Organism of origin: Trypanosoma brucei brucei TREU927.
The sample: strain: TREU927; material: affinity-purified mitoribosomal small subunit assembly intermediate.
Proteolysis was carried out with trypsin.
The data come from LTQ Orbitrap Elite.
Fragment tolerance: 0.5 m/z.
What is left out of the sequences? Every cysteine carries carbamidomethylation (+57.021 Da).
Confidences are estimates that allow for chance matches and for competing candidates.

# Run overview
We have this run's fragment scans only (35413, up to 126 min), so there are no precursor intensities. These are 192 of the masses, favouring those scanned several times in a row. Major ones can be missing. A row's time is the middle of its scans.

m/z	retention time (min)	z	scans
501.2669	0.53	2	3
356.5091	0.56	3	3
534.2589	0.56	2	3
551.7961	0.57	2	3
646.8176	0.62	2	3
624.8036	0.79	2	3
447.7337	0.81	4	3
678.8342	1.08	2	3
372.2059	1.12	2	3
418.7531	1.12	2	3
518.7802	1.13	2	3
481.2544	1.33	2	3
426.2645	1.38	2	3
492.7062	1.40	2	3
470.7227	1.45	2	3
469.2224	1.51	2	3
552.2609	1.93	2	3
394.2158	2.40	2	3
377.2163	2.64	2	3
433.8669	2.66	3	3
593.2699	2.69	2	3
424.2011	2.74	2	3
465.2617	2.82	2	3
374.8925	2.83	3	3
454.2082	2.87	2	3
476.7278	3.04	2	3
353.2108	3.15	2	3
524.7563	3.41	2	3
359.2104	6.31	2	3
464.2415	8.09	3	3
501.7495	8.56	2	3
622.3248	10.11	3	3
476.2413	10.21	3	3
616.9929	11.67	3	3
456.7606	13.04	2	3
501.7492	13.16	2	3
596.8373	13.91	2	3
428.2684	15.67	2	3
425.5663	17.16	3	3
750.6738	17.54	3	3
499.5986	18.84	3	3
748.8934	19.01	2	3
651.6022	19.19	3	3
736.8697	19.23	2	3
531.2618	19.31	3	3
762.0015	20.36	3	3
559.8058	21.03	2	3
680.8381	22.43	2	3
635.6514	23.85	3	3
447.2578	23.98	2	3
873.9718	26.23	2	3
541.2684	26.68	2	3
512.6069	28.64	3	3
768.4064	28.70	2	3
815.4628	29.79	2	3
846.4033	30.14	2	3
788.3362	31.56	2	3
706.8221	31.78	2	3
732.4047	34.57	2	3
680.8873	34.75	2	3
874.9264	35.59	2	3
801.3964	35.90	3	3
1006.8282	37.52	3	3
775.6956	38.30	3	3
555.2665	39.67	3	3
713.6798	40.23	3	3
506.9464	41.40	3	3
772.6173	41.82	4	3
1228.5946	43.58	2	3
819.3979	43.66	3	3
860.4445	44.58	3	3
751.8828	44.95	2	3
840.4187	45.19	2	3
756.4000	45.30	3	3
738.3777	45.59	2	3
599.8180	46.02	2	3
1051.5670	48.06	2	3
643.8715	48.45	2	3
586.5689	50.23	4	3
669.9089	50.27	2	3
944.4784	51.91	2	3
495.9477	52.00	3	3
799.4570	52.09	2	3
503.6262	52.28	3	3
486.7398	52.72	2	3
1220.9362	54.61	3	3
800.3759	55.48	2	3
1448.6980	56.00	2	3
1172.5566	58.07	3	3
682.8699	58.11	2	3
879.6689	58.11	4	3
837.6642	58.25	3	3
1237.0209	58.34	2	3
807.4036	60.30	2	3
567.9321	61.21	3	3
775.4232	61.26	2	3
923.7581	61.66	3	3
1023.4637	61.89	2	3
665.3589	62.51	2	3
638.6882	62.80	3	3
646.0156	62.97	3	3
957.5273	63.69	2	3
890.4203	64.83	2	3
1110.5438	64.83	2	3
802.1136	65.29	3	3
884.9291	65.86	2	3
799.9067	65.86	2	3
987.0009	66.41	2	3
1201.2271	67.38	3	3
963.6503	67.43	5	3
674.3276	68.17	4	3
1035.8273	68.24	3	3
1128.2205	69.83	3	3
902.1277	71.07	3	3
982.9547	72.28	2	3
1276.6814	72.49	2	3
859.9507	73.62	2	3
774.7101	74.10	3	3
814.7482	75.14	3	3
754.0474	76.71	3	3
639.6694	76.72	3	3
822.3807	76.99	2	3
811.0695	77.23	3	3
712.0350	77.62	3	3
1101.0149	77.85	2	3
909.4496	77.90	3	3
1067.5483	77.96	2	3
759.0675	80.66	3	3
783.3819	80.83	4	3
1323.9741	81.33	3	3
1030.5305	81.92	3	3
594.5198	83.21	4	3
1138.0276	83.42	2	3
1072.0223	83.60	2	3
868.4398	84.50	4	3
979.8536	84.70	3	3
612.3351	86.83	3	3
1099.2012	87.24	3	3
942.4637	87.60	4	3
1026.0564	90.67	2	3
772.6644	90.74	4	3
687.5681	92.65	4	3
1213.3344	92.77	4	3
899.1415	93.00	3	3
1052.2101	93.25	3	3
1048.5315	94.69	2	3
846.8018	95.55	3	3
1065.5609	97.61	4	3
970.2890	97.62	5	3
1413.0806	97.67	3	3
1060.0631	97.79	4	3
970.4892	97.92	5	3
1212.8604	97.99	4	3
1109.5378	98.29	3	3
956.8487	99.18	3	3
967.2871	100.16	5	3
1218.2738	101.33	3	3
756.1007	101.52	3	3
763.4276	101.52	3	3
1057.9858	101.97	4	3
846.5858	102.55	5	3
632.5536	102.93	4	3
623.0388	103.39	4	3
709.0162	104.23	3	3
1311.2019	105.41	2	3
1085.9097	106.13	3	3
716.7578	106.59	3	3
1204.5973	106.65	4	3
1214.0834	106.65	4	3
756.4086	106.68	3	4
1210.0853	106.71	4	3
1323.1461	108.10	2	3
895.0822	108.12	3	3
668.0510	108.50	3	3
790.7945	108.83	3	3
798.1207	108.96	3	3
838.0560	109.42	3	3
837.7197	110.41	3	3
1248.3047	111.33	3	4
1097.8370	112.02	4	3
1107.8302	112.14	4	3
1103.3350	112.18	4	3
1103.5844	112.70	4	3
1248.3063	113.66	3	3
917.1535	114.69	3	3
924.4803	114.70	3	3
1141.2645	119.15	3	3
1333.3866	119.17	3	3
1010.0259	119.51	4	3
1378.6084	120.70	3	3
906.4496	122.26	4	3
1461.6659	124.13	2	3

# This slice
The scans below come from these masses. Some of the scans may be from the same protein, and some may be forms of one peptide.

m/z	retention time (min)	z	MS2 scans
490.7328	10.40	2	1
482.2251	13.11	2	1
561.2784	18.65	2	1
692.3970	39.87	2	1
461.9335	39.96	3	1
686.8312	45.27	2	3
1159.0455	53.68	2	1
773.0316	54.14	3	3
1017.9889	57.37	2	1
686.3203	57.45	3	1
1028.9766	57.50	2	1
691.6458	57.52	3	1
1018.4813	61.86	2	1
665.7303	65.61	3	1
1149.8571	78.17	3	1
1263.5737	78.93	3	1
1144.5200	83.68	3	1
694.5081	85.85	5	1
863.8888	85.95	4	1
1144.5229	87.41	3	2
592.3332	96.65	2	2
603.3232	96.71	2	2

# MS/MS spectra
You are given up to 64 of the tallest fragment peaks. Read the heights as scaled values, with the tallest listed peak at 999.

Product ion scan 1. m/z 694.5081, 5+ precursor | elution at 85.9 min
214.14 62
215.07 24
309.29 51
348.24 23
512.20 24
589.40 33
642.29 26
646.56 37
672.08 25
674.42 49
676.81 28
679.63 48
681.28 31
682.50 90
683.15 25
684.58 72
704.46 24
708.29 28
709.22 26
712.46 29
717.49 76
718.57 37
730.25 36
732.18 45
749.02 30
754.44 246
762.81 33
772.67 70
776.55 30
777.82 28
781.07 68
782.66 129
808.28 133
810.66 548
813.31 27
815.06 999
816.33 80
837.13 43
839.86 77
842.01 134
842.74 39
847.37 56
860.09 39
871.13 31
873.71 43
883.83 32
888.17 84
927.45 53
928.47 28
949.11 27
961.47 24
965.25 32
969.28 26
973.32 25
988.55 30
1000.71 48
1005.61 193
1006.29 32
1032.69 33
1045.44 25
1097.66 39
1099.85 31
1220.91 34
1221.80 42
Proposed peptide: NVEIPHYYLFEECCAENMM(ox)ALVQQLNSK and a sodium ion in place of a proton (+21.982 Da), position not fixed by the fragments (unlikely, 20%) or NVEIPHYYLFEECCAENM(ox)MALVQQLNSK + a sodium ion in place of a proton (+21.982 Da) (site open) (unlikely, 15%) or anything else (likely, 65%)
The doubt is over which residue is modified.
From: Dihydrolipoamide acetyltransferase component of pyruvate dehydrogenase complex (Tb10.6k15.3080, Q38AK7), if the peptide is right
Interpreted peaks under the best match: 214.14 -> b(2), 348.24 -> y(3), 589.40 -> y(5), 717.49 -> y(6), 718.57 -> y(6) isotope, 808.28 -> y(14)(2+), 888.17 -> y(15)(2+), 1000.71 -> y(9), 1032.69 -> y(17)(2+)

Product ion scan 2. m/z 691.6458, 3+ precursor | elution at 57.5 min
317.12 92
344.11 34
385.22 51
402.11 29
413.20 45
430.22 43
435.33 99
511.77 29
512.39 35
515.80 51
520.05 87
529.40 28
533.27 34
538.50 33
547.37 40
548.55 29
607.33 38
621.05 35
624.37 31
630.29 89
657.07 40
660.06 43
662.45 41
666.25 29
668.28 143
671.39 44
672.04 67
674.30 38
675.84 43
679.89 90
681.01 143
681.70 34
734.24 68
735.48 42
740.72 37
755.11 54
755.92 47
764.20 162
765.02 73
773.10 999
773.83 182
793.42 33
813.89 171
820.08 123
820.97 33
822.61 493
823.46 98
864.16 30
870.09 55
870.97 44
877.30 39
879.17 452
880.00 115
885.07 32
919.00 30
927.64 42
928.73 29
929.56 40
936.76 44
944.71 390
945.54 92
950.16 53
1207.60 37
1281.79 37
Proposed peptide: ANMLVPEANSSWQGDFIR, carrying a potassium ion in place of a proton (+37.956 Da) at an undetermined site (probable, 90%)
From: Dihydrolipoamide acetyltransferase component of pyruvate dehydrogenase complex (Tb10.6k15.3080, Q38AK7)
Interpreted peaks: 317.12 -> b(3), 413.20 -> b(4)-NH3, 430.22 -> b(4), 435.33 -> y(3), 529.40 -> b(5), 607.33 -> y(5), 764.20 -> y(13)-H2O(2+) or y(13)-NH3(2+), 773.10 -> y(13)(2+), 793.42 -> b(7), 820.08 -> b(15)(2+), 822.61 -> y(14)(2+), 879.17 -> y(15)(2+), 944.71 -> y(16)(2+)

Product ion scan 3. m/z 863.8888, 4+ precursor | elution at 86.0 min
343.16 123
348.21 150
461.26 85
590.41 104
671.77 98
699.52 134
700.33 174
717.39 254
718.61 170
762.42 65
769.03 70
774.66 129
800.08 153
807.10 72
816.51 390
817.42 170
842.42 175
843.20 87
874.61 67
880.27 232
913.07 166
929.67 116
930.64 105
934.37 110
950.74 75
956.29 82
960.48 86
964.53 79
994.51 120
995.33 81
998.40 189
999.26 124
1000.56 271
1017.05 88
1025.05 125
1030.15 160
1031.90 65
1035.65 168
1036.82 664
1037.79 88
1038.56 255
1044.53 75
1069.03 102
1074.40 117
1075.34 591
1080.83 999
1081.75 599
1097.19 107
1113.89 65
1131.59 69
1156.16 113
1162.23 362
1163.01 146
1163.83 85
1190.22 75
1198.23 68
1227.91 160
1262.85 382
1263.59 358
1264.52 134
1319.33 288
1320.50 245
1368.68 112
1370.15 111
Proposed peptide: NVEIPHYYLFEECCAENMMALVQQLNSK + a sodium ion in place of a proton (+21.982 Da) (site open) (probable, 90%)
From: Dihydrolipoamide acetyltransferase component of pyruvate dehydrogenase complex (Tb10.6k15.3080, Q38AK7)
Interpreted peaks: 343.16 -> b(3), 348.21 -> y(3), 461.26 -> y(4), 717.39 -> y(6), 800.08 -> y(14)(2+), 816.51 -> y(7), 817.42 -> y(7) isotope, 880.27 -> y(15)(2+), 929.67 -> y(8), 1000.56 -> y(9), 1030.15 -> b(16)-H2O(2+), 1080.83 -> y(26)(3+), 1113.89 -> y(27)(3+), 1131.59 -> y(10), 1262.85 -> b(20)(2+) or y(11), 1319.33 -> b(21)(2+), 1368.68 -> b(22)(2+)

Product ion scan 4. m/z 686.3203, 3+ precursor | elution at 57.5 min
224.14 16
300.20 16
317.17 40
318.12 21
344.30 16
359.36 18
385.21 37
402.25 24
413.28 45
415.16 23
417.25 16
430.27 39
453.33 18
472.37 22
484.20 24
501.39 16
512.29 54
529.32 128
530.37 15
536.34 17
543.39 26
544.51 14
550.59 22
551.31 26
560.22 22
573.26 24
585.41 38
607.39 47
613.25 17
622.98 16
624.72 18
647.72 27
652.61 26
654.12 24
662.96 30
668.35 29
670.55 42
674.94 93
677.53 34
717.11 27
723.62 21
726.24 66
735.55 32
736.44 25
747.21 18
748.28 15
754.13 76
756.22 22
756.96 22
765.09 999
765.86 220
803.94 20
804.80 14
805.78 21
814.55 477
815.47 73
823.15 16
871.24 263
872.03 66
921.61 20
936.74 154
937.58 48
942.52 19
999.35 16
Proposed peptide: ANMLVPEANSSWQGDFIR + a sodium ion in place of a proton (+21.982 Da) (site open) (possible, 40%) or anything else (possible, 60%)
From: Dihydrolipoamide acetyltransferase component of pyruvate dehydrogenase complex (Tb10.6k15.3080, Q38AK7), if the peptide is right
Interpreted peaks: 317.17 -> b(3), 402.25 -> a(4), 413.28 -> b(4)-NH3, 430.27 -> b(4), 512.29 -> b(5)-NH3, 529.32 -> b(5), 530.37 -> b(5) isotope, 607.39 -> y(5), 735.55 -> y(6), 765.09 -> y(13)(2+), 814.55 -> y(14)(2+), 871.24 -> y(15)(2+), 936.74 -> y(16)(2+)

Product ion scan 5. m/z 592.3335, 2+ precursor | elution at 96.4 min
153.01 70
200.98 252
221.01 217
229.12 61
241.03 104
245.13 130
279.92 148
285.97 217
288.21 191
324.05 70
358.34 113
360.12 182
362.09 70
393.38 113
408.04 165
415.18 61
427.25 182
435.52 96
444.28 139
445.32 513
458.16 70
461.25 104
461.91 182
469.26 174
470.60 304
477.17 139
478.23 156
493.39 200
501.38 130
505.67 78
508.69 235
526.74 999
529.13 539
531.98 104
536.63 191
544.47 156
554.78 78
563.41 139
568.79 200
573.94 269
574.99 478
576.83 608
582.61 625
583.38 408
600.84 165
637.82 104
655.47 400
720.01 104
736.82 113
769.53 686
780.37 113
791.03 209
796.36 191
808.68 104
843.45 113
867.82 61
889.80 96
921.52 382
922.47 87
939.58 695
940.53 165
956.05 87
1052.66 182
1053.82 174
Proposed peptide: DAVENPLSLLL (confident, 99%)
From: Dihydrolipoamide acetyltransferase component of pyruvate dehydrogenase complex (Tb10.6k15.3080, Q38AK7)
Interpreted peaks: 245.13 -> y(2), 285.97 -> b(3), 358.34 -> y(3), 415.18 -> b(4), 427.25 -> y(4)-H2O, 445.32 -> y(4), 529.13 -> b(5), 655.47 -> y(6), 769.53 -> y(7), 921.52 -> b(9)-H2O, 939.58 -> b(9), 940.53 -> b(9) isotope, 1052.66 -> b(10)

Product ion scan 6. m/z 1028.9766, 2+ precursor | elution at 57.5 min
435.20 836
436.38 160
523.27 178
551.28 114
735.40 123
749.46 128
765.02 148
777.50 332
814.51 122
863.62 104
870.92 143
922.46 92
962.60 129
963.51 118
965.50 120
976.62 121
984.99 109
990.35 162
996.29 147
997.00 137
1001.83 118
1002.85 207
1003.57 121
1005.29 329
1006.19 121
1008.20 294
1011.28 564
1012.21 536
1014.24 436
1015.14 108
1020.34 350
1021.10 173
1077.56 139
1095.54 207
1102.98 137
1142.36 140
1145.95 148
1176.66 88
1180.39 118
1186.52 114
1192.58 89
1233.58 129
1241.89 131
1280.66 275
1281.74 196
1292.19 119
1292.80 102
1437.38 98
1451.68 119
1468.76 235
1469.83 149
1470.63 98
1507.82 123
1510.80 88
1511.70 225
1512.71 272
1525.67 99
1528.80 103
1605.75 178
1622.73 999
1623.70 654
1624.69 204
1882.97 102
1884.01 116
Against scan 2, this peptide measures about 15.98 Da lighter. Shared peaks include that scan's y(3). Shifted by that mass, divided by the ion's charge: scan 2's b(7) to 777.50, y(13)(2+) to 765.02, y(14)(2+) to 814.51, y(15)(2+) to 870.92.
Proposed peptide: ANMLVPEANSSWQGDFIR plus a sodium ion in place of a proton (+21.982 Da), site not determined (probable, 90%)
From: Dihydrolipoamide acetyltransferase component of pyruvate dehydrogenase complex (Tb10.6k15.3080, Q38AK7)
Interpreted peaks: 435.20 -> y(3), 436.38 -> y(3) isotope, 735.40 -> y(6), 749.46 -> a(7), 765.02 -> y(13)(2+), 777.50 -> b(7), 814.51 -> y(14)(2+), 870.92 -> y(15)(2+), 962.60 -> b(9), 1020.34 -> precursor-H2O(2+), 1077.56 -> y(9)-H2O, 1095.54 -> y(9), 1192.58 -> y(10)-NH3, 1280.66 -> y(11), 1281.74 -> y(11) isotope, 1507.82 -> b(14), 1511.70 -> y(13)-NH3, 1528.80 -> y(13), 1605.75 -> b(15)-NH3, 1622.73 -> b(15), 1623.70 -> b(15) isotope, 1882.97 -> b(17), 1884.01 -> b(17) isotope

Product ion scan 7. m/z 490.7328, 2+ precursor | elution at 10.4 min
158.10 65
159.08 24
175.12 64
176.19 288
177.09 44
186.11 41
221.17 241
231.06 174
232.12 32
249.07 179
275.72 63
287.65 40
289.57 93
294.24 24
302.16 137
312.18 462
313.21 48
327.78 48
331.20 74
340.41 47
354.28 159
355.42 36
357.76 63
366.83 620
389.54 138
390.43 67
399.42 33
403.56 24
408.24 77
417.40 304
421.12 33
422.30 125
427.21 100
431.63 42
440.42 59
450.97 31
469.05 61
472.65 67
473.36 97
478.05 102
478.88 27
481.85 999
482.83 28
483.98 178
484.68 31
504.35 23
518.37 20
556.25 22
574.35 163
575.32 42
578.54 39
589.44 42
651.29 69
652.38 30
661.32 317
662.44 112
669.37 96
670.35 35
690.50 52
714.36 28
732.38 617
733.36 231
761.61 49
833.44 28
Proposed peptide: FTASFDHR (confident, 99%)
From: Dihydrolipoamide acetyltransferase component of pyruvate dehydrogenase complex (Tb10.6k15.3080, Q38AK7)
Interpreted peaks: 158.10 -> y(1)-NH3, 175.12 -> y(1), 221.17 -> a(2), 231.06 -> b(2)-H2O, 249.07 -> b(2), 287.65 -> y(4)(2+), 294.24 -> y(2)-H2O, 302.16 -> b(3)-H2O, 312.18 -> y(2), 331.20 -> y(5)(2+), 366.83 -> y(6)(2+), 417.40 -> y(7)(2+), 427.21 -> y(3), 481.85 -> precursor-H2O(2+), 556.25 -> y(4)-H2O, 574.35 -> y(4), 575.32 -> y(4) isotope, 651.29 -> b(6)-H2O, 652.38 -> b(6)-H2O isotope, 661.32 -> y(5), 662.44 -> y(5) isotope, 669.37 -> b(6), 670.35 -> b(6) isotope, 714.36 -> y(6)-H2O, 732.38 -> y(6), 733.36 -> y(6) isotope, 833.44 -> y(7)

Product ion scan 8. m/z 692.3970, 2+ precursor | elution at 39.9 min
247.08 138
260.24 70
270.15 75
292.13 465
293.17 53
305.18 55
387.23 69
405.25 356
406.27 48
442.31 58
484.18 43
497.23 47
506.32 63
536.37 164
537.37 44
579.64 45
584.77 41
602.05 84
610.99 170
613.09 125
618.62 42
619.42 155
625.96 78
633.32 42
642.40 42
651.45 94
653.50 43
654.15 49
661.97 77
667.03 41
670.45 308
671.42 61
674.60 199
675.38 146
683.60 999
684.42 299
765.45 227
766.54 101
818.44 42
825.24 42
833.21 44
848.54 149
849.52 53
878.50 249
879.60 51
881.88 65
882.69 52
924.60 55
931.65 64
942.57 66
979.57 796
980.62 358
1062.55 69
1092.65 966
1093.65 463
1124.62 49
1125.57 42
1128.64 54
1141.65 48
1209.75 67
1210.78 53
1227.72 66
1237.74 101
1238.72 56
Proposed peptide: YKITLNDYIIK (confident, 99%)
From: Dihydrolipoamide acetyltransferase component of pyruvate dehydrogenase complex (Tb10.6k15.3080, Q38AK7)
Interpreted peaks: 260.24 -> y(2), 292.13 -> b(2), 387.23 -> b(3)-H2O, 405.25 -> b(3), 406.27 -> b(3) isotope, 506.32 -> b(4), 536.37 -> y(4), 537.37 -> y(4) isotope, 602.05 -> y(10)-H2O(2+), 610.99 -> y(10)(2+), 619.42 -> b(5), 633.32 -> y(5)-H2O, 651.45 -> y(5), 683.60 -> precursor-H2O(2+), 765.45 -> y(6), 766.54 -> y(6) isotope, 848.54 -> b(7), 849.52 -> b(7) isotope, 878.50 -> y(7), 879.60 -> y(7) isotope, 979.57 -> y(8), 980.62 -> y(8) isotope, 1092.65 -> y(9), 1093.65 -> y(9) isotope, 1124.62 -> b(9), 1125.57 -> b(9) isotope, 1209.75 -> a(10), 1237.74 -> b(10), 1238.72 -> b(10) isotope

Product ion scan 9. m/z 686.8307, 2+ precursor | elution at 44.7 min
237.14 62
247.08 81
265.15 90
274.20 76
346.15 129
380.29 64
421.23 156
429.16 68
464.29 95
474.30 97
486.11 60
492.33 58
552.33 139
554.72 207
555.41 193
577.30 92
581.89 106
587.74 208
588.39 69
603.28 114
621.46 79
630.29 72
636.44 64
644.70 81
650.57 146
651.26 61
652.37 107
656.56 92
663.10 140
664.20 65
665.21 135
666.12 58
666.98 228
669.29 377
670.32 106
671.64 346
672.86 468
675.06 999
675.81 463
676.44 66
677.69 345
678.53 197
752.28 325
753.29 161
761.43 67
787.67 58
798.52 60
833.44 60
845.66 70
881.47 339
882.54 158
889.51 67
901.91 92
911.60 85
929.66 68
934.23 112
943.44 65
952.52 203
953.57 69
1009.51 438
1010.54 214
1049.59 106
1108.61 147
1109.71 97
Proposed peptide: YTVGAEAEMFVR (confident, 99%)
From: Dihydrolipoamide acetyltransferase component of pyruvate dehydrogenase complex (Tb10.6k15.3080, Q38AK7)
Interpreted peaks: 237.14 -> a(2), 247.08 -> b(2)-H2O, 265.15 -> b(2), 274.20 -> y(2), 346.15 -> b(3)-H2O, 421.23 -> b(4) or y(3), 464.29 -> a(5), 474.30 -> b(5)-H2O, 492.33 -> b(5), 552.33 -> y(4), 554.72 -> y(10)(2+), 603.28 -> b(6)-H2O, 621.46 -> b(6), 677.69 -> precursor-H2O(2+), 752.28 -> y(6), 753.29 -> y(6) isotope, 881.47 -> y(7), 882.54 -> y(7) isotope, 952.52 -> y(8), 953.57 -> y(8) isotope, 1009.51 -> y(9), 1010.54 -> y(9) isotope, 1108.61 -> y(10), 1109.71 -> y(10) isotope

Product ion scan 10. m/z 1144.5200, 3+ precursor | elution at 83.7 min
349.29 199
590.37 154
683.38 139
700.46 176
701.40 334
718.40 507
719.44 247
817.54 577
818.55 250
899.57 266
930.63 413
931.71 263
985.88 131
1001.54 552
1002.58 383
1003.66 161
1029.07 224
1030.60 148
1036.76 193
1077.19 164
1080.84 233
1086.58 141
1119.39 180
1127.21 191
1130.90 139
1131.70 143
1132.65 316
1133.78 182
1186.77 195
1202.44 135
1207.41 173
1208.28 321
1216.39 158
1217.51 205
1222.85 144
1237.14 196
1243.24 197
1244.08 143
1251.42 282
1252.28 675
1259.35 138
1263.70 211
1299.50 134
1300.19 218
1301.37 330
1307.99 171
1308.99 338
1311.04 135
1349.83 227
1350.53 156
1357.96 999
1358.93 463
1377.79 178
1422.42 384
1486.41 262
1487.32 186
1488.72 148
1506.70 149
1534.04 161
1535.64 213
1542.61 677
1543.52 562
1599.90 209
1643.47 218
Proposed peptide: NVEIPHYYLFEECCAENMMALVQQLN(deam)SK (possible, 45%) or NVEIPHYYLFEECCAENMMALVQQ(deam)LNSK (unlikely, 35%) or NVEIPHYYLFEECCAENMMALVQ(deam)QLNSK (unlikely, 20%)
The doubt is over which residue is modified.
From: Dihydrolipoamide acetyltransferase component of pyruvate dehydrogenase complex (Tb10.6k15.3080, Q38AK7)
Interpreted peaks under the best match: 349.29 -> y(3), 590.37 -> y(5), 700.46 -> y(6)-H2O, 701.40 -> y(6)-NH3, 718.40 -> y(6), 719.44 -> y(6) isotope, 817.54 -> y(7), 818.55 -> y(7) isotope, 930.63 -> y(8), 931.71 -> y(8) isotope, 1001.54 -> y(9), 1002.58 -> y(9) isotope, 1030.60 -> y(25)(3+), 1132.65 -> y(10), 1133.78 -> y(10) isotope, 1208.28 -> y(20)(2+), 1216.39 -> b(19)(2+), 1251.42 -> b(20)(2+), 1263.70 -> y(11), 1307.99 -> b(21)(2+), 1357.96 -> b(22)(2+), 1377.79 -> y(12), 1488.72 -> y(24)(2+) or y(13)-H2O, 1506.70 -> y(13), 1542.61 -> b(25)(2+), 1599.90 -> b(26)(2+), 1643.47 -> b(27)(2+)

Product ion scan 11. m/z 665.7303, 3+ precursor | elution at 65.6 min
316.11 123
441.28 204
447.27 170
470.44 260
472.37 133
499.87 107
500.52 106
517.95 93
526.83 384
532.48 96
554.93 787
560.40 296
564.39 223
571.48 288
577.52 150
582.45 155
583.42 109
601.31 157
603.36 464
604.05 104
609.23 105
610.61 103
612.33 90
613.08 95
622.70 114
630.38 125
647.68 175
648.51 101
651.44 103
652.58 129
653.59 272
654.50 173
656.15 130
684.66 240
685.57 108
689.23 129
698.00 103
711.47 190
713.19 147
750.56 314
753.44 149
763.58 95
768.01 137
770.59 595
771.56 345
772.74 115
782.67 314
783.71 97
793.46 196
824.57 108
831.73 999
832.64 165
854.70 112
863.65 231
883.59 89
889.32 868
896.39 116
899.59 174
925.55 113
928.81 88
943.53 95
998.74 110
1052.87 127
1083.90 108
Proposed peptide: TVDVSVAVATPTGLITPIIK (probable, 90%)
From: Dihydrolipoamide acetyltransferase component of pyruvate dehydrogenase complex (Tb10.6k15.3080, Q38AK7)
Interpreted peaks: 470.44 -> y(4), 472.37 -> b(10)(2+), 526.83 -> y(10)(2+), 571.48 -> y(5), 577.52 -> y(11)(2+), 613.08 -> y(12)(2+), 684.66 -> y(6), 685.57 -> y(6) isotope, 698.00 -> y(14)(2+), 713.19 -> b(15)(2+), 763.58 -> b(16)(2+), 824.57 -> b(9)-H2O, 831.73 -> y(17)-H2O(2+), 854.70 -> y(8), 943.53 -> b(10)

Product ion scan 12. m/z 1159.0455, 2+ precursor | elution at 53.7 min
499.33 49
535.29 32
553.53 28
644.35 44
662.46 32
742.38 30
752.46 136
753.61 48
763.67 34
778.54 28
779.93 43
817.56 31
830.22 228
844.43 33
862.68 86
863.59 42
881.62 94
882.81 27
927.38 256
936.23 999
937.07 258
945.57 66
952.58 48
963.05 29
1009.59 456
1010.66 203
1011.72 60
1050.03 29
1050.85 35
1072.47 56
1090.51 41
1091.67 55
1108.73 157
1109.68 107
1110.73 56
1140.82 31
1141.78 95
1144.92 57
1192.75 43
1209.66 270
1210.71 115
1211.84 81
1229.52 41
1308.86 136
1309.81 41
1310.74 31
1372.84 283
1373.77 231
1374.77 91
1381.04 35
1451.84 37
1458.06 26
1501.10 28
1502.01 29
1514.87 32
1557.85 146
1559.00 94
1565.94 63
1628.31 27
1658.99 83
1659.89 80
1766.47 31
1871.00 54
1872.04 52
Compared with scan 9, this peptide measures about 944.43 Da heavier. Shared peaks include scan 9's y(6), y(7), y(8), y(9) and y(10). Shifted by that mass: scan 9's b(6) to 1565.94 (b(15) here).
Proposed peptide: MSLDPDTGKYTVGAEAEMFVR (confident, 99%)
From: Dihydrolipoamide acetyltransferase component of pyruvate dehydrogenase complex (Tb10.6k15.3080, Q38AK7)
Interpreted peaks: 742.38 -> b(7)-H2O, 752.46 -> y(6), 753.61 -> y(6) isotope, 817.56 -> b(8), 830.22 -> y(15)(2+), 881.62 -> y(7), 882.81 -> y(7) isotope, 936.23 -> y(17)(2+), 945.57 -> b(9), 952.58 -> y(8), 1009.59 -> y(9), 1010.66 -> y(9) isotope, 1108.73 -> y(10), 1109.68 -> y(10) isotope, 1209.66 -> b(11) or y(11), 1308.86 -> b(12), 1309.81 -> b(12) isotope, 1372.84 -> y(12), 1373.77 -> y(12) isotope, 1557.85 -> y(14), 1559.00 -> y(14) isotope, 1565.94 -> b(15), 1658.99 -> y(15), 1659.89 -> y(15) isotope, 1871.00 -> y(17), 1872.04 -> y(17) isotope

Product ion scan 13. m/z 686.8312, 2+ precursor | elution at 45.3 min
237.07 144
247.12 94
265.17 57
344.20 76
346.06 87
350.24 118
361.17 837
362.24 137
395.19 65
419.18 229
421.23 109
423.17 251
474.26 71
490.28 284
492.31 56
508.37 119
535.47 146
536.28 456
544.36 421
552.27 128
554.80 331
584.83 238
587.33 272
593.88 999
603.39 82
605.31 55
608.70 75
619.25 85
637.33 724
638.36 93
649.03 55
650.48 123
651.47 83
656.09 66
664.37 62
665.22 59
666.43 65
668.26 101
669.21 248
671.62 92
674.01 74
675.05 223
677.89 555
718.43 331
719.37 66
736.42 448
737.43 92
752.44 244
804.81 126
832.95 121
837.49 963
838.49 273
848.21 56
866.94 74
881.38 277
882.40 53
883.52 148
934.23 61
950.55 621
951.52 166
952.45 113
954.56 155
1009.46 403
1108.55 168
The same precursor as scan 9. The peaks in common include scan 9's b(2), b(5), y(4), y(6), y(7), y(9), y(10) and y(10)(2+).
Proposed peptide: YTVGAEAEMFVR (confident, 99%)
From: Dihydrolipoamide acetyltransferase component of pyruvate dehydrogenase complex (Tb10.6k15.3080, Q38AK7)
Interpreted peaks: 237.07 -> a(2), 247.12 -> b(2)-H2O, 265.17 -> b(2), 346.06 -> b(3)-H2O, 421.23 -> b(4) or y(3), 474.26 -> b(5)-H2O, 492.31 -> b(5), 552.27 -> y(4), 554.80 -> y(10)(2+), 603.39 -> b(6)-H2O, 605.31 -> y(11)(2+), 677.89 -> precursor-H2O(2+), 752.44 -> y(6), 881.38 -> y(7), 882.40 -> y(7) isotope, 1009.46 -> y(9), 1108.55 -> y(10)

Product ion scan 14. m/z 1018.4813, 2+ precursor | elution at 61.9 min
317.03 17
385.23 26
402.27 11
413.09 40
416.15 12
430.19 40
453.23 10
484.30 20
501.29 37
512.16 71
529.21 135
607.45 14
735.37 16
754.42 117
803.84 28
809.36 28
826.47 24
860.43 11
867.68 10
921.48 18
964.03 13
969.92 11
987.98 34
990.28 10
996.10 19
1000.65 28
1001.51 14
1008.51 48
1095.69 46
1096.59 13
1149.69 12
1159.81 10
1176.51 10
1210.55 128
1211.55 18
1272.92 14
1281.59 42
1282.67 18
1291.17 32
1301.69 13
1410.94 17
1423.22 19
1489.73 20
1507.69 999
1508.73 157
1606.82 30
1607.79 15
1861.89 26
Against scan 6, the neutral mass is about 20.99 Da lighter. Recurring here: that scan's y(6) and y(9). Shifted by that mass, divided by the ion's charge: that scan's b(17) to 1861.89, y(13) to 1507.69, y(13)(2+) to 754.42, y(14)(2+) to 803.84.
Proposed peptide: ANMLVPEAN(deam)SSWQGDFIR (probable, 95%)
From: Dihydrolipoamide acetyltransferase component of pyruvate dehydrogenase complex (Tb10.6k15.3080, Q38AK7)
Interpreted peaks: 413.09 -> b(4)-NH3, 430.19 -> b(4), 501.29 -> a(5), 512.16 -> b(5)-NH3, 529.21 -> b(5), 735.37 -> y(6), 754.42 -> y(13)(2+), 803.84 -> y(14)(2+), 809.36 -> b(8)-NH3, 826.47 -> b(8), 921.48 -> y(7), 1008.51 -> y(8), 1095.69 -> y(9), 1096.59 -> y(9) isotope, 1210.55 -> y(10), 1211.55 -> y(10) isotope, 1281.59 -> y(11), 1282.67 -> y(11) isotope, 1489.73 -> y(13)-H2O, 1507.69 -> y(13), 1508.73 -> y(13) isotope, 1606.82 -> y(14), 1607.79 -> y(14) isotope, 1861.89 -> b(17)

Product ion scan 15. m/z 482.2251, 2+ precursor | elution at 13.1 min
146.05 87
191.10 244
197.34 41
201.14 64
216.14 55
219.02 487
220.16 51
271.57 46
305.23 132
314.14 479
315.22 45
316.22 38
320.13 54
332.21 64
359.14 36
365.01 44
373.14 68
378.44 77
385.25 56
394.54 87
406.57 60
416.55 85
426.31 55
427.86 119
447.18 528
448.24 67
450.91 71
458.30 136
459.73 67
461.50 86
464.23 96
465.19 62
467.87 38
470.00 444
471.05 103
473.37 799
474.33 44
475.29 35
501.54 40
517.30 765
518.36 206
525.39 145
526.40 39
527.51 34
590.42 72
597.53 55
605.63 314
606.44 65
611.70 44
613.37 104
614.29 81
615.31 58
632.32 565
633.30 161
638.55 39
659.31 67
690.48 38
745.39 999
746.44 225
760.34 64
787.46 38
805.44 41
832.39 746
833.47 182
Proposed peptide: MSLDPDTGK (confident, 99%)
From: Dihydrolipoamide acetyltransferase component of pyruvate dehydrogenase complex (Tb10.6k15.3080, Q38AK7)
Interpreted peaks: 191.10 -> a(2), 201.14 -> b(2)-H2O, 219.02 -> b(2), 305.23 -> y(3), 314.14 -> b(3)-H2O, 332.21 -> b(3), 447.18 -> b(4), 448.24 -> b(4) isotope, 473.37 -> precursor-H2O(2+), 517.30 -> y(5), 518.36 -> y(5) isotope, 632.32 -> y(6), 633.30 -> y(6) isotope, 659.31 -> b(6), 745.39 -> y(7), 746.44 -> y(7) isotope, 760.34 -> b(7), 832.39 -> y(8), 833.47 -> y(8) isotope

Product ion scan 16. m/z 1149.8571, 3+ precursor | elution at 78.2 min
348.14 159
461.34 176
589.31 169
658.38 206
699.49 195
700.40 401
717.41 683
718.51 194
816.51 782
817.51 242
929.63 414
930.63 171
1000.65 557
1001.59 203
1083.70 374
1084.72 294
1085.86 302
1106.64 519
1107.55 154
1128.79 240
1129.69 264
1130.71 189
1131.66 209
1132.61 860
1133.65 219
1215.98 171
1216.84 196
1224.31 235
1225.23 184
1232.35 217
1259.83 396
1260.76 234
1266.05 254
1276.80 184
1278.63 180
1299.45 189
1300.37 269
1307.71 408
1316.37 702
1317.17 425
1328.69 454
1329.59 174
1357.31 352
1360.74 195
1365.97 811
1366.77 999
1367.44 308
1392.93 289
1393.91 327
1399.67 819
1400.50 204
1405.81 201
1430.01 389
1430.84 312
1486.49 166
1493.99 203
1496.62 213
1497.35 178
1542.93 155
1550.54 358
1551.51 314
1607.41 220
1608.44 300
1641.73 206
Proposed peptide: NVEIPHYYLFEECCAENM(ox)MALVQQLNSK isolated at M+1 (possible, 45%) or NVEIPHYYLFEECCAEN(deam)M(ox)MALVQQLNSK (unlikely, 30%) or N(deam)VEIPHYYLFEECCAENM(ox)MALVQQLNSK (unlikely, 5%) or NVEIPHYYLFEECCAEN(deam)MM(ox)ALVQQLNSK (unlikely, 5%) or anything else (unlikely, 15%)
From: Dihydrolipoamide acetyltransferase component of pyruvate dehydrogenase complex (Tb10.6k15.3080, Q38AK7)
Interpreted peaks under the best match: 348.14 -> y(3), 461.34 -> y(4), 589.31 -> y(5), 699.49 -> y(6)-H2O, 717.41 -> y(6), 718.51 -> y(6) isotope, 816.51 -> y(7), 817.51 -> y(7) isotope, 929.63 -> y(8), 930.63 -> y(8) isotope, 1000.65 -> y(9), 1001.59 -> y(9) isotope, 1085.86 -> y(18)(2+), 1129.69 -> b(9), 1130.71 -> b(9) isotope, 1131.66 -> y(10), 1224.31 -> b(19)(2+), 1259.83 -> b(20)(2+), 1276.80 -> b(10), 1278.63 -> y(11), 1316.37 -> b(21)(2+), 1365.97 -> b(22)(2+), 1392.93 -> y(12), 1405.81 -> b(11), 1430.01 -> b(23)(2+), 1493.99 -> b(24)(2+), 1496.62 -> y(24)(2+), 1550.54 -> b(25)(2+), 1607.41 -> b(26)(2+), 1641.73 -> b(27)-H2O(2+)

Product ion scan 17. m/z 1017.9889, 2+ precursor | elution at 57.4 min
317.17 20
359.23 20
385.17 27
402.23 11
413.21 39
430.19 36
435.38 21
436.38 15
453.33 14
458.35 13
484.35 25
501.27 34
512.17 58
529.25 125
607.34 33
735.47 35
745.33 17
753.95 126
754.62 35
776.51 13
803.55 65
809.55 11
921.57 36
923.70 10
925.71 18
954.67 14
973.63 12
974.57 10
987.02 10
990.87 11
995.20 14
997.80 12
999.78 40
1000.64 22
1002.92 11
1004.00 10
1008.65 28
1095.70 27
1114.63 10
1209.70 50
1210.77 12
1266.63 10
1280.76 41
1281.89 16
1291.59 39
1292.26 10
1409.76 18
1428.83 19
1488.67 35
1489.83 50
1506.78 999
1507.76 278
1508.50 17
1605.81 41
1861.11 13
Compared with scan 14, this peptide measures about 0.98 Da lighter. The peaks in common include scan 14's b(4), b(5), y(6), y(7), y(8), y(9), y(13)(2+) and y(14)(2+).
Proposed peptide: ANMLVPEANSSWQGDFIR (confident, 99%)
From: Dihydrolipoamide acetyltransferase component of pyruvate dehydrogenase complex (Tb10.6k15.3080, Q38AK7)
Interpreted peaks: 317.17 -> b(3), 413.21 -> b(4)-NH3, 430.19 -> b(4), 435.38 -> y(3), 501.27 -> a(5), 512.17 -> b(5)-NH3, 529.25 -> b(5), 607.34 -> y(5), 735.47 -> y(6), 753.95 -> y(13)(2+), 803.55 -> y(14)(2+), 921.57 -> y(7), 1008.65 -> y(8), 1095.70 -> y(9), 1114.63 -> b(11), 1209.70 -> y(10), 1210.77 -> y(10) isotope, 1280.76 -> y(11), 1281.89 -> y(11) isotope, 1488.67 -> y(13)-H2O, 1489.83 -> y(13)-NH3, 1506.78 -> y(13), 1507.76 -> y(13) isotope, 1605.81 -> y(14)

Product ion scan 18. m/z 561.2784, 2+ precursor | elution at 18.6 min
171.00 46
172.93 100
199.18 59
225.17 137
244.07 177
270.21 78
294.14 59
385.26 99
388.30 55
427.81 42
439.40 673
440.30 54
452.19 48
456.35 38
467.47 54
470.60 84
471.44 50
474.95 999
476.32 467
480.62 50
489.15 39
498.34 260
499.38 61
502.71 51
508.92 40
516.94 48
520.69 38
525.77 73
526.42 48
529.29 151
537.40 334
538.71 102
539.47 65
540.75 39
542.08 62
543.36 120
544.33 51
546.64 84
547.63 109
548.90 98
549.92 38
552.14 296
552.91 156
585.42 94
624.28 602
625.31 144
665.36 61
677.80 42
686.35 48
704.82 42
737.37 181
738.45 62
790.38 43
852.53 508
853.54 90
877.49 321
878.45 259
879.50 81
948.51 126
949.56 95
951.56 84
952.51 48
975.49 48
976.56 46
Proposed peptide: GLVDISNEM(ox)K (confident, 99%)
From: Dihydrolipoamide acetyltransferase component of pyruvate dehydrogenase complex (Tb10.6k15.3080, Q38AK7)
Interpreted peaks: 270.21 -> b(3), 294.14 -> y(2), 385.26 -> b(4), 476.32 -> y(8)(2+), 498.34 -> b(5), 499.38 -> b(5) isotope, 537.40 -> y(4), 552.14 -> precursor-H2O(2+), 585.42 -> b(6), 624.28 -> y(5), 625.31 -> y(5) isotope, 737.37 -> y(6), 738.45 -> y(6) isotope, 852.53 -> y(7), 853.54 -> y(7) isotope, 951.56 -> y(8), 952.51 -> y(8) isotope, 975.49 -> b(9)

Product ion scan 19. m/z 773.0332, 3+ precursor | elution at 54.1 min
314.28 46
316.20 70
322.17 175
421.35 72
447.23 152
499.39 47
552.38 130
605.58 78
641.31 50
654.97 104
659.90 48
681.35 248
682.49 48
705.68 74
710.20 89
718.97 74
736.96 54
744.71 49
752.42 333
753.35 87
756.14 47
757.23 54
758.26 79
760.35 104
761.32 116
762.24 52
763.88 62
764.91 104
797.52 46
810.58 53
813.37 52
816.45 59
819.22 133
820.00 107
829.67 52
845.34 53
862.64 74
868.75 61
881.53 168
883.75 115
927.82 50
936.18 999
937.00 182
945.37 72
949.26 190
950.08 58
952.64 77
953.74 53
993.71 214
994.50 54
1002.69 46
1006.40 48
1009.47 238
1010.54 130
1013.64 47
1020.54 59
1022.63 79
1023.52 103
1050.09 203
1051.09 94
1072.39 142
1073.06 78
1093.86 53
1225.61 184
Same neutral mass as scan 12, in a different charge state and at about the same time. The peaks in common include that scan's b(9), y(6), y(7), y(9) and y(17)(2+).
Proposed peptide: MSLDPDTGKYTVGAEAEMFVR (confident, 99%)
From: Dihydrolipoamide acetyltransferase component of pyruvate dehydrogenase complex (Tb10.6k15.3080, Q38AK7)
Interpreted peaks: 314.28 -> b(3)-H2O, 421.35 -> y(3), 447.23 -> b(4), 552.38 -> y(4), 641.31 -> b(6)-H2O, 654.97 -> b(12)(2+), 681.35 -> y(5), 682.49 -> y(5) isotope, 718.97 -> b(14)(2+), 752.42 -> y(6), 753.35 -> y(6) isotope, 760.35 -> b(7), 819.22 -> b(16)(2+), 881.53 -> y(7), 883.75 -> b(17)(2+), 936.18 -> y(17)(2+), 945.37 -> b(9), 949.26 -> b(18)(2+), 993.71 -> y(18)(2+), 1009.47 -> y(9), 1010.54 -> y(9) isotope, 1022.63 -> b(19)(2+), 1050.09 -> y(19)(2+), 1072.39 -> b(20)(2+)

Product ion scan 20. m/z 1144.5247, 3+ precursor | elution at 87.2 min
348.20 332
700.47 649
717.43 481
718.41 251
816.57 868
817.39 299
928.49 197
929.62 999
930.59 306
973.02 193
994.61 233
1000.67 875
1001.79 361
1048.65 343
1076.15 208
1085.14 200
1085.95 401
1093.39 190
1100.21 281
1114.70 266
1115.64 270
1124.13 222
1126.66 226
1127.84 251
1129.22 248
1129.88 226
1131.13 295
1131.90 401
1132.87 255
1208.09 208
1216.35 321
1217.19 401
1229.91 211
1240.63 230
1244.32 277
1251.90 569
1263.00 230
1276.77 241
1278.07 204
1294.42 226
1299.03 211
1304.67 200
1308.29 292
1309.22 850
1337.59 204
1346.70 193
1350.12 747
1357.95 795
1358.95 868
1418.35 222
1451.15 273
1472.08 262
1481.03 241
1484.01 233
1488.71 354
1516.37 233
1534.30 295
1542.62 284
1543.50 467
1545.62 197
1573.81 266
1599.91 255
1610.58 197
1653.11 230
Proposed peptide: NVEIPHYYLFEECCAEN(deam)MMALVQQLNSK (possible, 40%) or NVEIPHYYLFEECCAENMMALVQQLNSK isolated at M+1 (unlikely, 35%) or N(deam)VEIPHYYLFEECCAENMMALVQQLNSK (unlikely, 10%) or anything else (unlikely, 15%)
From: Dihydrolipoamide acetyltransferase component of pyruvate dehydrogenase complex (Tb10.6k15.3080, Q38AK7)
Interpreted peaks under the best match: 348.20 -> y(3), 717.43 -> y(6), 718.41 -> y(6) isotope, 816.57 -> y(7), 817.39 -> y(7) isotope, 929.62 -> y(8), 930.59 -> y(8) isotope, 1000.67 -> y(9), 1001.79 -> y(9) isotope, 1085.95 -> b(17)(2+), 1114.70 -> y(10)-NH3, 1131.90 -> y(10), 1132.87 -> y(10) isotope, 1216.35 -> b(19)(2+), 1251.90 -> b(20)(2+), 1276.77 -> b(10), 1357.95 -> b(22)(2+), 1488.71 -> y(24)(2+), 1542.62 -> b(25)(2+), 1545.62 -> y(25)(2+), 1599.91 -> b(26)(2+)

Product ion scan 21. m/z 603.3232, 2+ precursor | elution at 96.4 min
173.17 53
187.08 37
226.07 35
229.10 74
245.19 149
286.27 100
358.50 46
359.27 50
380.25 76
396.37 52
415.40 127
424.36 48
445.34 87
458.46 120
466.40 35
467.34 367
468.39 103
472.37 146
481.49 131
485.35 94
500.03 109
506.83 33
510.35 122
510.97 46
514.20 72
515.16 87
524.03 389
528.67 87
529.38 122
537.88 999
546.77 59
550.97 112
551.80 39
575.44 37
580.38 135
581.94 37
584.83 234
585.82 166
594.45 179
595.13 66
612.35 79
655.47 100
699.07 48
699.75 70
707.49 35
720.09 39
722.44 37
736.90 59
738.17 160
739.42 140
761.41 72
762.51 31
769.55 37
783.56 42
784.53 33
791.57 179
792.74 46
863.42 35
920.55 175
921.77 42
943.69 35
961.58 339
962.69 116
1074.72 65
Against scan 5, this peptide measures about 21.98 Da heavier. Recurring here: scan 5's b(3), y(2), y(3), y(4), y(6) and y(7). Shifted by that mass: that scan's b(9) to 961.58, b(10) to 1074.72.
Proposed peptide: DAVENPLSLLL with a sodium ion in place of a proton (+21.982 Da) (unlocalised) (probable, 90%)
From: Dihydrolipoamide acetyltransferase component of pyruvate dehydrogenase complex (Tb10.6k15.3080, Q38AK7)
Interpreted peaks: 187.08 -> b(2), 245.19 -> y(2), 286.27 -> b(3), 358.50 -> y(3), 445.34 -> y(4), 594.45 -> precursor-H2O(2+), 655.47 -> y(6), 761.41 -> b(7), 762.51 -> b(7) isotope, 769.55 -> y(7), 920.55 -> y(8), 961.58 -> b(9), 962.69 -> b(9) isotope, 1074.72 -> b(10)

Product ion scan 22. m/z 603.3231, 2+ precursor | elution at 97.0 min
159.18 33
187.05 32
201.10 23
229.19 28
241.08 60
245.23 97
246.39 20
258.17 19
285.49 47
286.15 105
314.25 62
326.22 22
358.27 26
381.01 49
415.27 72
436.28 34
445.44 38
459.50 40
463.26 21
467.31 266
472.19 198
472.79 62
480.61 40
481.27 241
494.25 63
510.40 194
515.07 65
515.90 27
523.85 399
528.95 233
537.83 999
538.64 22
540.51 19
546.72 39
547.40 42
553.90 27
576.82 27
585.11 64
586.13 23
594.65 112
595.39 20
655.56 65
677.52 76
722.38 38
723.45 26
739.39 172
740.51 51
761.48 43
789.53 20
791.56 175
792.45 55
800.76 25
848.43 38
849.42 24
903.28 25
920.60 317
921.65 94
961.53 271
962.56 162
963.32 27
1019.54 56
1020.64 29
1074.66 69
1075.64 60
Proposed peptide: no peptide assigned

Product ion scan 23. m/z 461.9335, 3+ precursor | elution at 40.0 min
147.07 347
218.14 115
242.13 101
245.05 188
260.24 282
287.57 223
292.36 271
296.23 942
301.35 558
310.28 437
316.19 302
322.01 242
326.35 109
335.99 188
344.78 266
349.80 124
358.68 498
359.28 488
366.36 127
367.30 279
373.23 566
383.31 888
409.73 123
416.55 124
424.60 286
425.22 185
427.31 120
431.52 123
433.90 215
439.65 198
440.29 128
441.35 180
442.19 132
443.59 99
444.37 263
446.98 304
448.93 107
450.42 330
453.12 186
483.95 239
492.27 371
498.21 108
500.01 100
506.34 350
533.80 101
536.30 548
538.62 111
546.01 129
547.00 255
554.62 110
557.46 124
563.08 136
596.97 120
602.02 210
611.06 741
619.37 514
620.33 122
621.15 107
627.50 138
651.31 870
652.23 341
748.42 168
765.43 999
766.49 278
Same neutral mass as scan 8, at another charge and at about the same time. The peaks in common include scan 8's y(2), y(4), y(5), y(6) and y(10)(2+).
Proposed peptide: YKITLNDYIIK (confident, 99%)
From: Dihydrolipoamide acetyltransferase component of pyruvate dehydrogenase complex (Tb10.6k15.3080, Q38AK7)
Interpreted peaks: 147.07 -> y(1), 242.13 -> y(2)-H2O, 260.24 -> y(2), 301.35 -> b(5)-H2O(2+), 310.28 -> b(5)(2+), 326.35 -> y(5)(2+), 367.30 -> b(6)(2+), 373.23 -> y(3), 383.31 -> y(6)(2+), 425.22 -> b(7)(2+), 439.65 -> y(7)(2+), 506.34 -> b(4) or b(8)(2+), 536.30 -> y(4), 547.00 -> y(9)(2+), 563.08 -> b(9)(2+), 611.06 -> y(10)(2+), 619.37 -> b(5) or b(10)(2+), 651.31 -> y(5), 652.23 -> y(5) isotope, 765.43 -> y(6), 766.49 -> y(6) isotope

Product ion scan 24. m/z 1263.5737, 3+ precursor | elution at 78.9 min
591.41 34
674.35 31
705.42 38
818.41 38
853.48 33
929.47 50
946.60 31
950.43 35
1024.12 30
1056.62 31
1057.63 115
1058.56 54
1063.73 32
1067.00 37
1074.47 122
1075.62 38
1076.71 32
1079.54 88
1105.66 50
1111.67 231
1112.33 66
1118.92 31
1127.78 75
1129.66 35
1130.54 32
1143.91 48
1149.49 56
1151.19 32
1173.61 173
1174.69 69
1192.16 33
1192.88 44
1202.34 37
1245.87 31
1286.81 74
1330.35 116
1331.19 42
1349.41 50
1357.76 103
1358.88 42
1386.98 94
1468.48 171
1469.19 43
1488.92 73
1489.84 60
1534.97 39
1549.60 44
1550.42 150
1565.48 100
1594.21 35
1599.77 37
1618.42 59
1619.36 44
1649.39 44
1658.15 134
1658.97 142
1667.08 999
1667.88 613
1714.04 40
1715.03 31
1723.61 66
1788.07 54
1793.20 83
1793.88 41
Proposed peptide: NVEIPHYYLFEECCAEN(deam)MMALVQQLNSKGDGK (likely, 70%) or N(deam)VEIPHYYLFEECCAENMMALVQQLNSKGDGK (unlikely, 10%) or anything else (unlikely, 20%)
The doubt is over which residue is modified.
From: Dihydrolipoamide acetyltransferase component of pyruvate dehydrogenase complex (Tb10.6k15.3080, Q38AK7), if the peptide is right
Interpreted peaks under the best match: 591.41 -> y(6), 705.42 -> y(7), 818.41 -> y(8), 853.48 -> b(7), 929.47 -> y(9)-NH3, 946.60 -> y(9), 1056.62 -> y(10)-H2O, 1057.63 -> y(10)-NH3, 1058.56 -> y(10)-NH3 isotope, 1074.47 -> y(10), 1075.62 -> y(10) isotope, 1079.54 -> y(27)(3+), 1111.67 -> b(9)-H2O, 1129.66 -> b(9), 1151.19 -> b(18)(2+), 1173.61 -> y(11), 1174.69 -> y(11) isotope, 1286.81 -> y(12), 1330.35 -> y(23)(2+), 1357.76 -> y(13), 1358.88 -> y(13) isotope, 1386.98 -> y(24)(2+), 1468.48 -> y(25)(2+), 1488.92 -> y(14), 1489.84 -> y(14) isotope, 1550.42 -> y(26)(2+), 1599.77 -> b(26)(2+), 1658.15 -> y(28)-H2O(2+), 1667.08 -> y(28)(2+), 1793.20 -> b(30)(2+)

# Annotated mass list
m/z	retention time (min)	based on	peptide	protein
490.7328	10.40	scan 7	FTASFDHR	Dihydrolipoamide acetyltransferase component of pyruvate dehydrogenase complex (Q38AK7)
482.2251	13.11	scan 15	MSLDPDTGK	Dihydrolipoamide acetyltransferase component of pyruvate dehydrogenase complex (Q38AK7)
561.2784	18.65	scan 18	GLVDISNEM(ox)K	Dihydrolipoamide acetyltransferase component of pyruvate dehydrogenase complex (Q38AK7)
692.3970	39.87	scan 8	YKITLNDYIIK	Dihydrolipoamide acetyltransferase component of pyruvate dehydrogenase complex (Q38AK7)
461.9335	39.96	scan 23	YKITLNDYIIK	Dihydrolipoamide acetyltransferase component of pyruvate dehydrogenase complex (Q38AK7)
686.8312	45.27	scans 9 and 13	YTVGAEAEMFVR	Dihydrolipoamide acetyltransferase component of pyruvate dehydrogenase complex (Q38AK7)
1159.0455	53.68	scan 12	MSLDPDTGKYTVGAEAEMFVR	Dihydrolipoamide acetyltransferase component of pyruvate dehydrogenase complex (Q38AK7)
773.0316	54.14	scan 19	MSLDPDTGKYTVGAEAEMFVR	Dihydrolipoamide acetyltransferase component of pyruvate dehydrogenase complex (Q38AK7)
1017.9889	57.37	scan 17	ANMLVPEANSSWQGDFIR	Dihydrolipoamide acetyltransferase component of pyruvate dehydrogenase complex (Q38AK7)
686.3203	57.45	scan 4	ANMLVPEANSSWQGDFIR and a sodium ion in place of a proton (+21.982 Da), position not fixed by the fragments (only a guess)	Dihydrolipoamide acetyltransferase component of pyruvate dehydrogenase complex (Q38AK7), if the peptide is right
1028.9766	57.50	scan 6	ANMLVPEANSSWQGDFIR plus a sodium ion in place of a proton (+21.982 Da), site not determined	Dihydrolipoamide acetyltransferase component of pyruvate dehydrogenase complex (Q38AK7)
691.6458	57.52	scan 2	ANMLVPEANSSWQGDFIR + a potassium ion in place of a proton (+37.956 Da) (site open)	Dihydrolipoamide acetyltransferase component of pyruvate dehydrogenase complex (Q38AK7)
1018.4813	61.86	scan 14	ANMLVPEAN(deam)SSWQGDFIR	Dihydrolipoamide acetyltransferase component of pyruvate dehydrogenase complex (Q38AK7)
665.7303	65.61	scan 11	TVDVSVAVATPTGLITPIIK	Dihydrolipoamide acetyltransferase component of pyruvate dehydrogenase complex (Q38AK7)
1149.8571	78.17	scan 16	NVEIPHYYLFEECCAENM(ox)MALVQQLNSK isolated at M+1 (modification uncertain)	Dihydrolipoamide acetyltransferase component of pyruvate dehydrogenase complex (Q38AK7)
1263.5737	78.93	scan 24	NVEIPHYYLFEECCAEN(deam)MMALVQQLNSKGDGK (uncertain)	Dihydrolipoamide acetyltransferase component of pyruvate dehydrogenase complex (Q38AK7), if the peptide is right
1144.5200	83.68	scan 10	NVEIPHYYLFEECCAENMMALVQQLN(deam)SK (site uncertain)	Dihydrolipoamide acetyltransferase component of pyruvate dehydrogenase complex (Q38AK7)
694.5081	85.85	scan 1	NVEIPHYYLFEECCAENMM(ox)ALVQQLNSK and a sodium ion in place of a proton (+21.982 Da), position not fixed by the fragments (only a guess)	Dihydrolipoamide acetyltransferase component of pyruvate dehydrogenase complex (Q38AK7), if the peptide is right
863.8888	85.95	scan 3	NVEIPHYYLFEECCAENMMALVQQLNSK plus a sodium ion in place of a proton (+21.982 Da), site not determined	Dihydrolipoamide acetyltransferase component of pyruvate dehydrogenase complex (Q38AK7)
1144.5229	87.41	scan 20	NVEIPHYYLFEECCAEN(deam)MMALVQQLNSK (modification uncertain)	Dihydrolipoamide acetyltransferase component of pyruvate dehydrogenase complex (Q38AK7)
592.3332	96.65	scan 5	DAVENPLSLLL	Dihydrolipoamide acetyltransferase component of pyruvate dehydrogenase complex (Q38AK7)
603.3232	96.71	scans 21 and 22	DAVENPLSLLL with a sodium ion in place of a proton (+21.982 Da); the site is not settled	Dihydrolipoamide acetyltransferase component of pyruvate dehydrogenase complex (Q38AK7)

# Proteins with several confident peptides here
- Scans 2, 3, 5, 6, 7, 8, 9, 10, 11, 12, 13, 14, 15, 16, 17, 18, 19, 20, 21 and 23: 10 peptides of Dihydrolipoamide acetyltransferase component of pyruvate dehydrogenase complex (Tb10.6k15.3080, Q38AK7). These scans cover residues 238-265, 270-280, 285-302, 306-325, 331-340, 397-425 and 441-451 of its 451 residues. Scans 1, 4 and 24 may belong here too.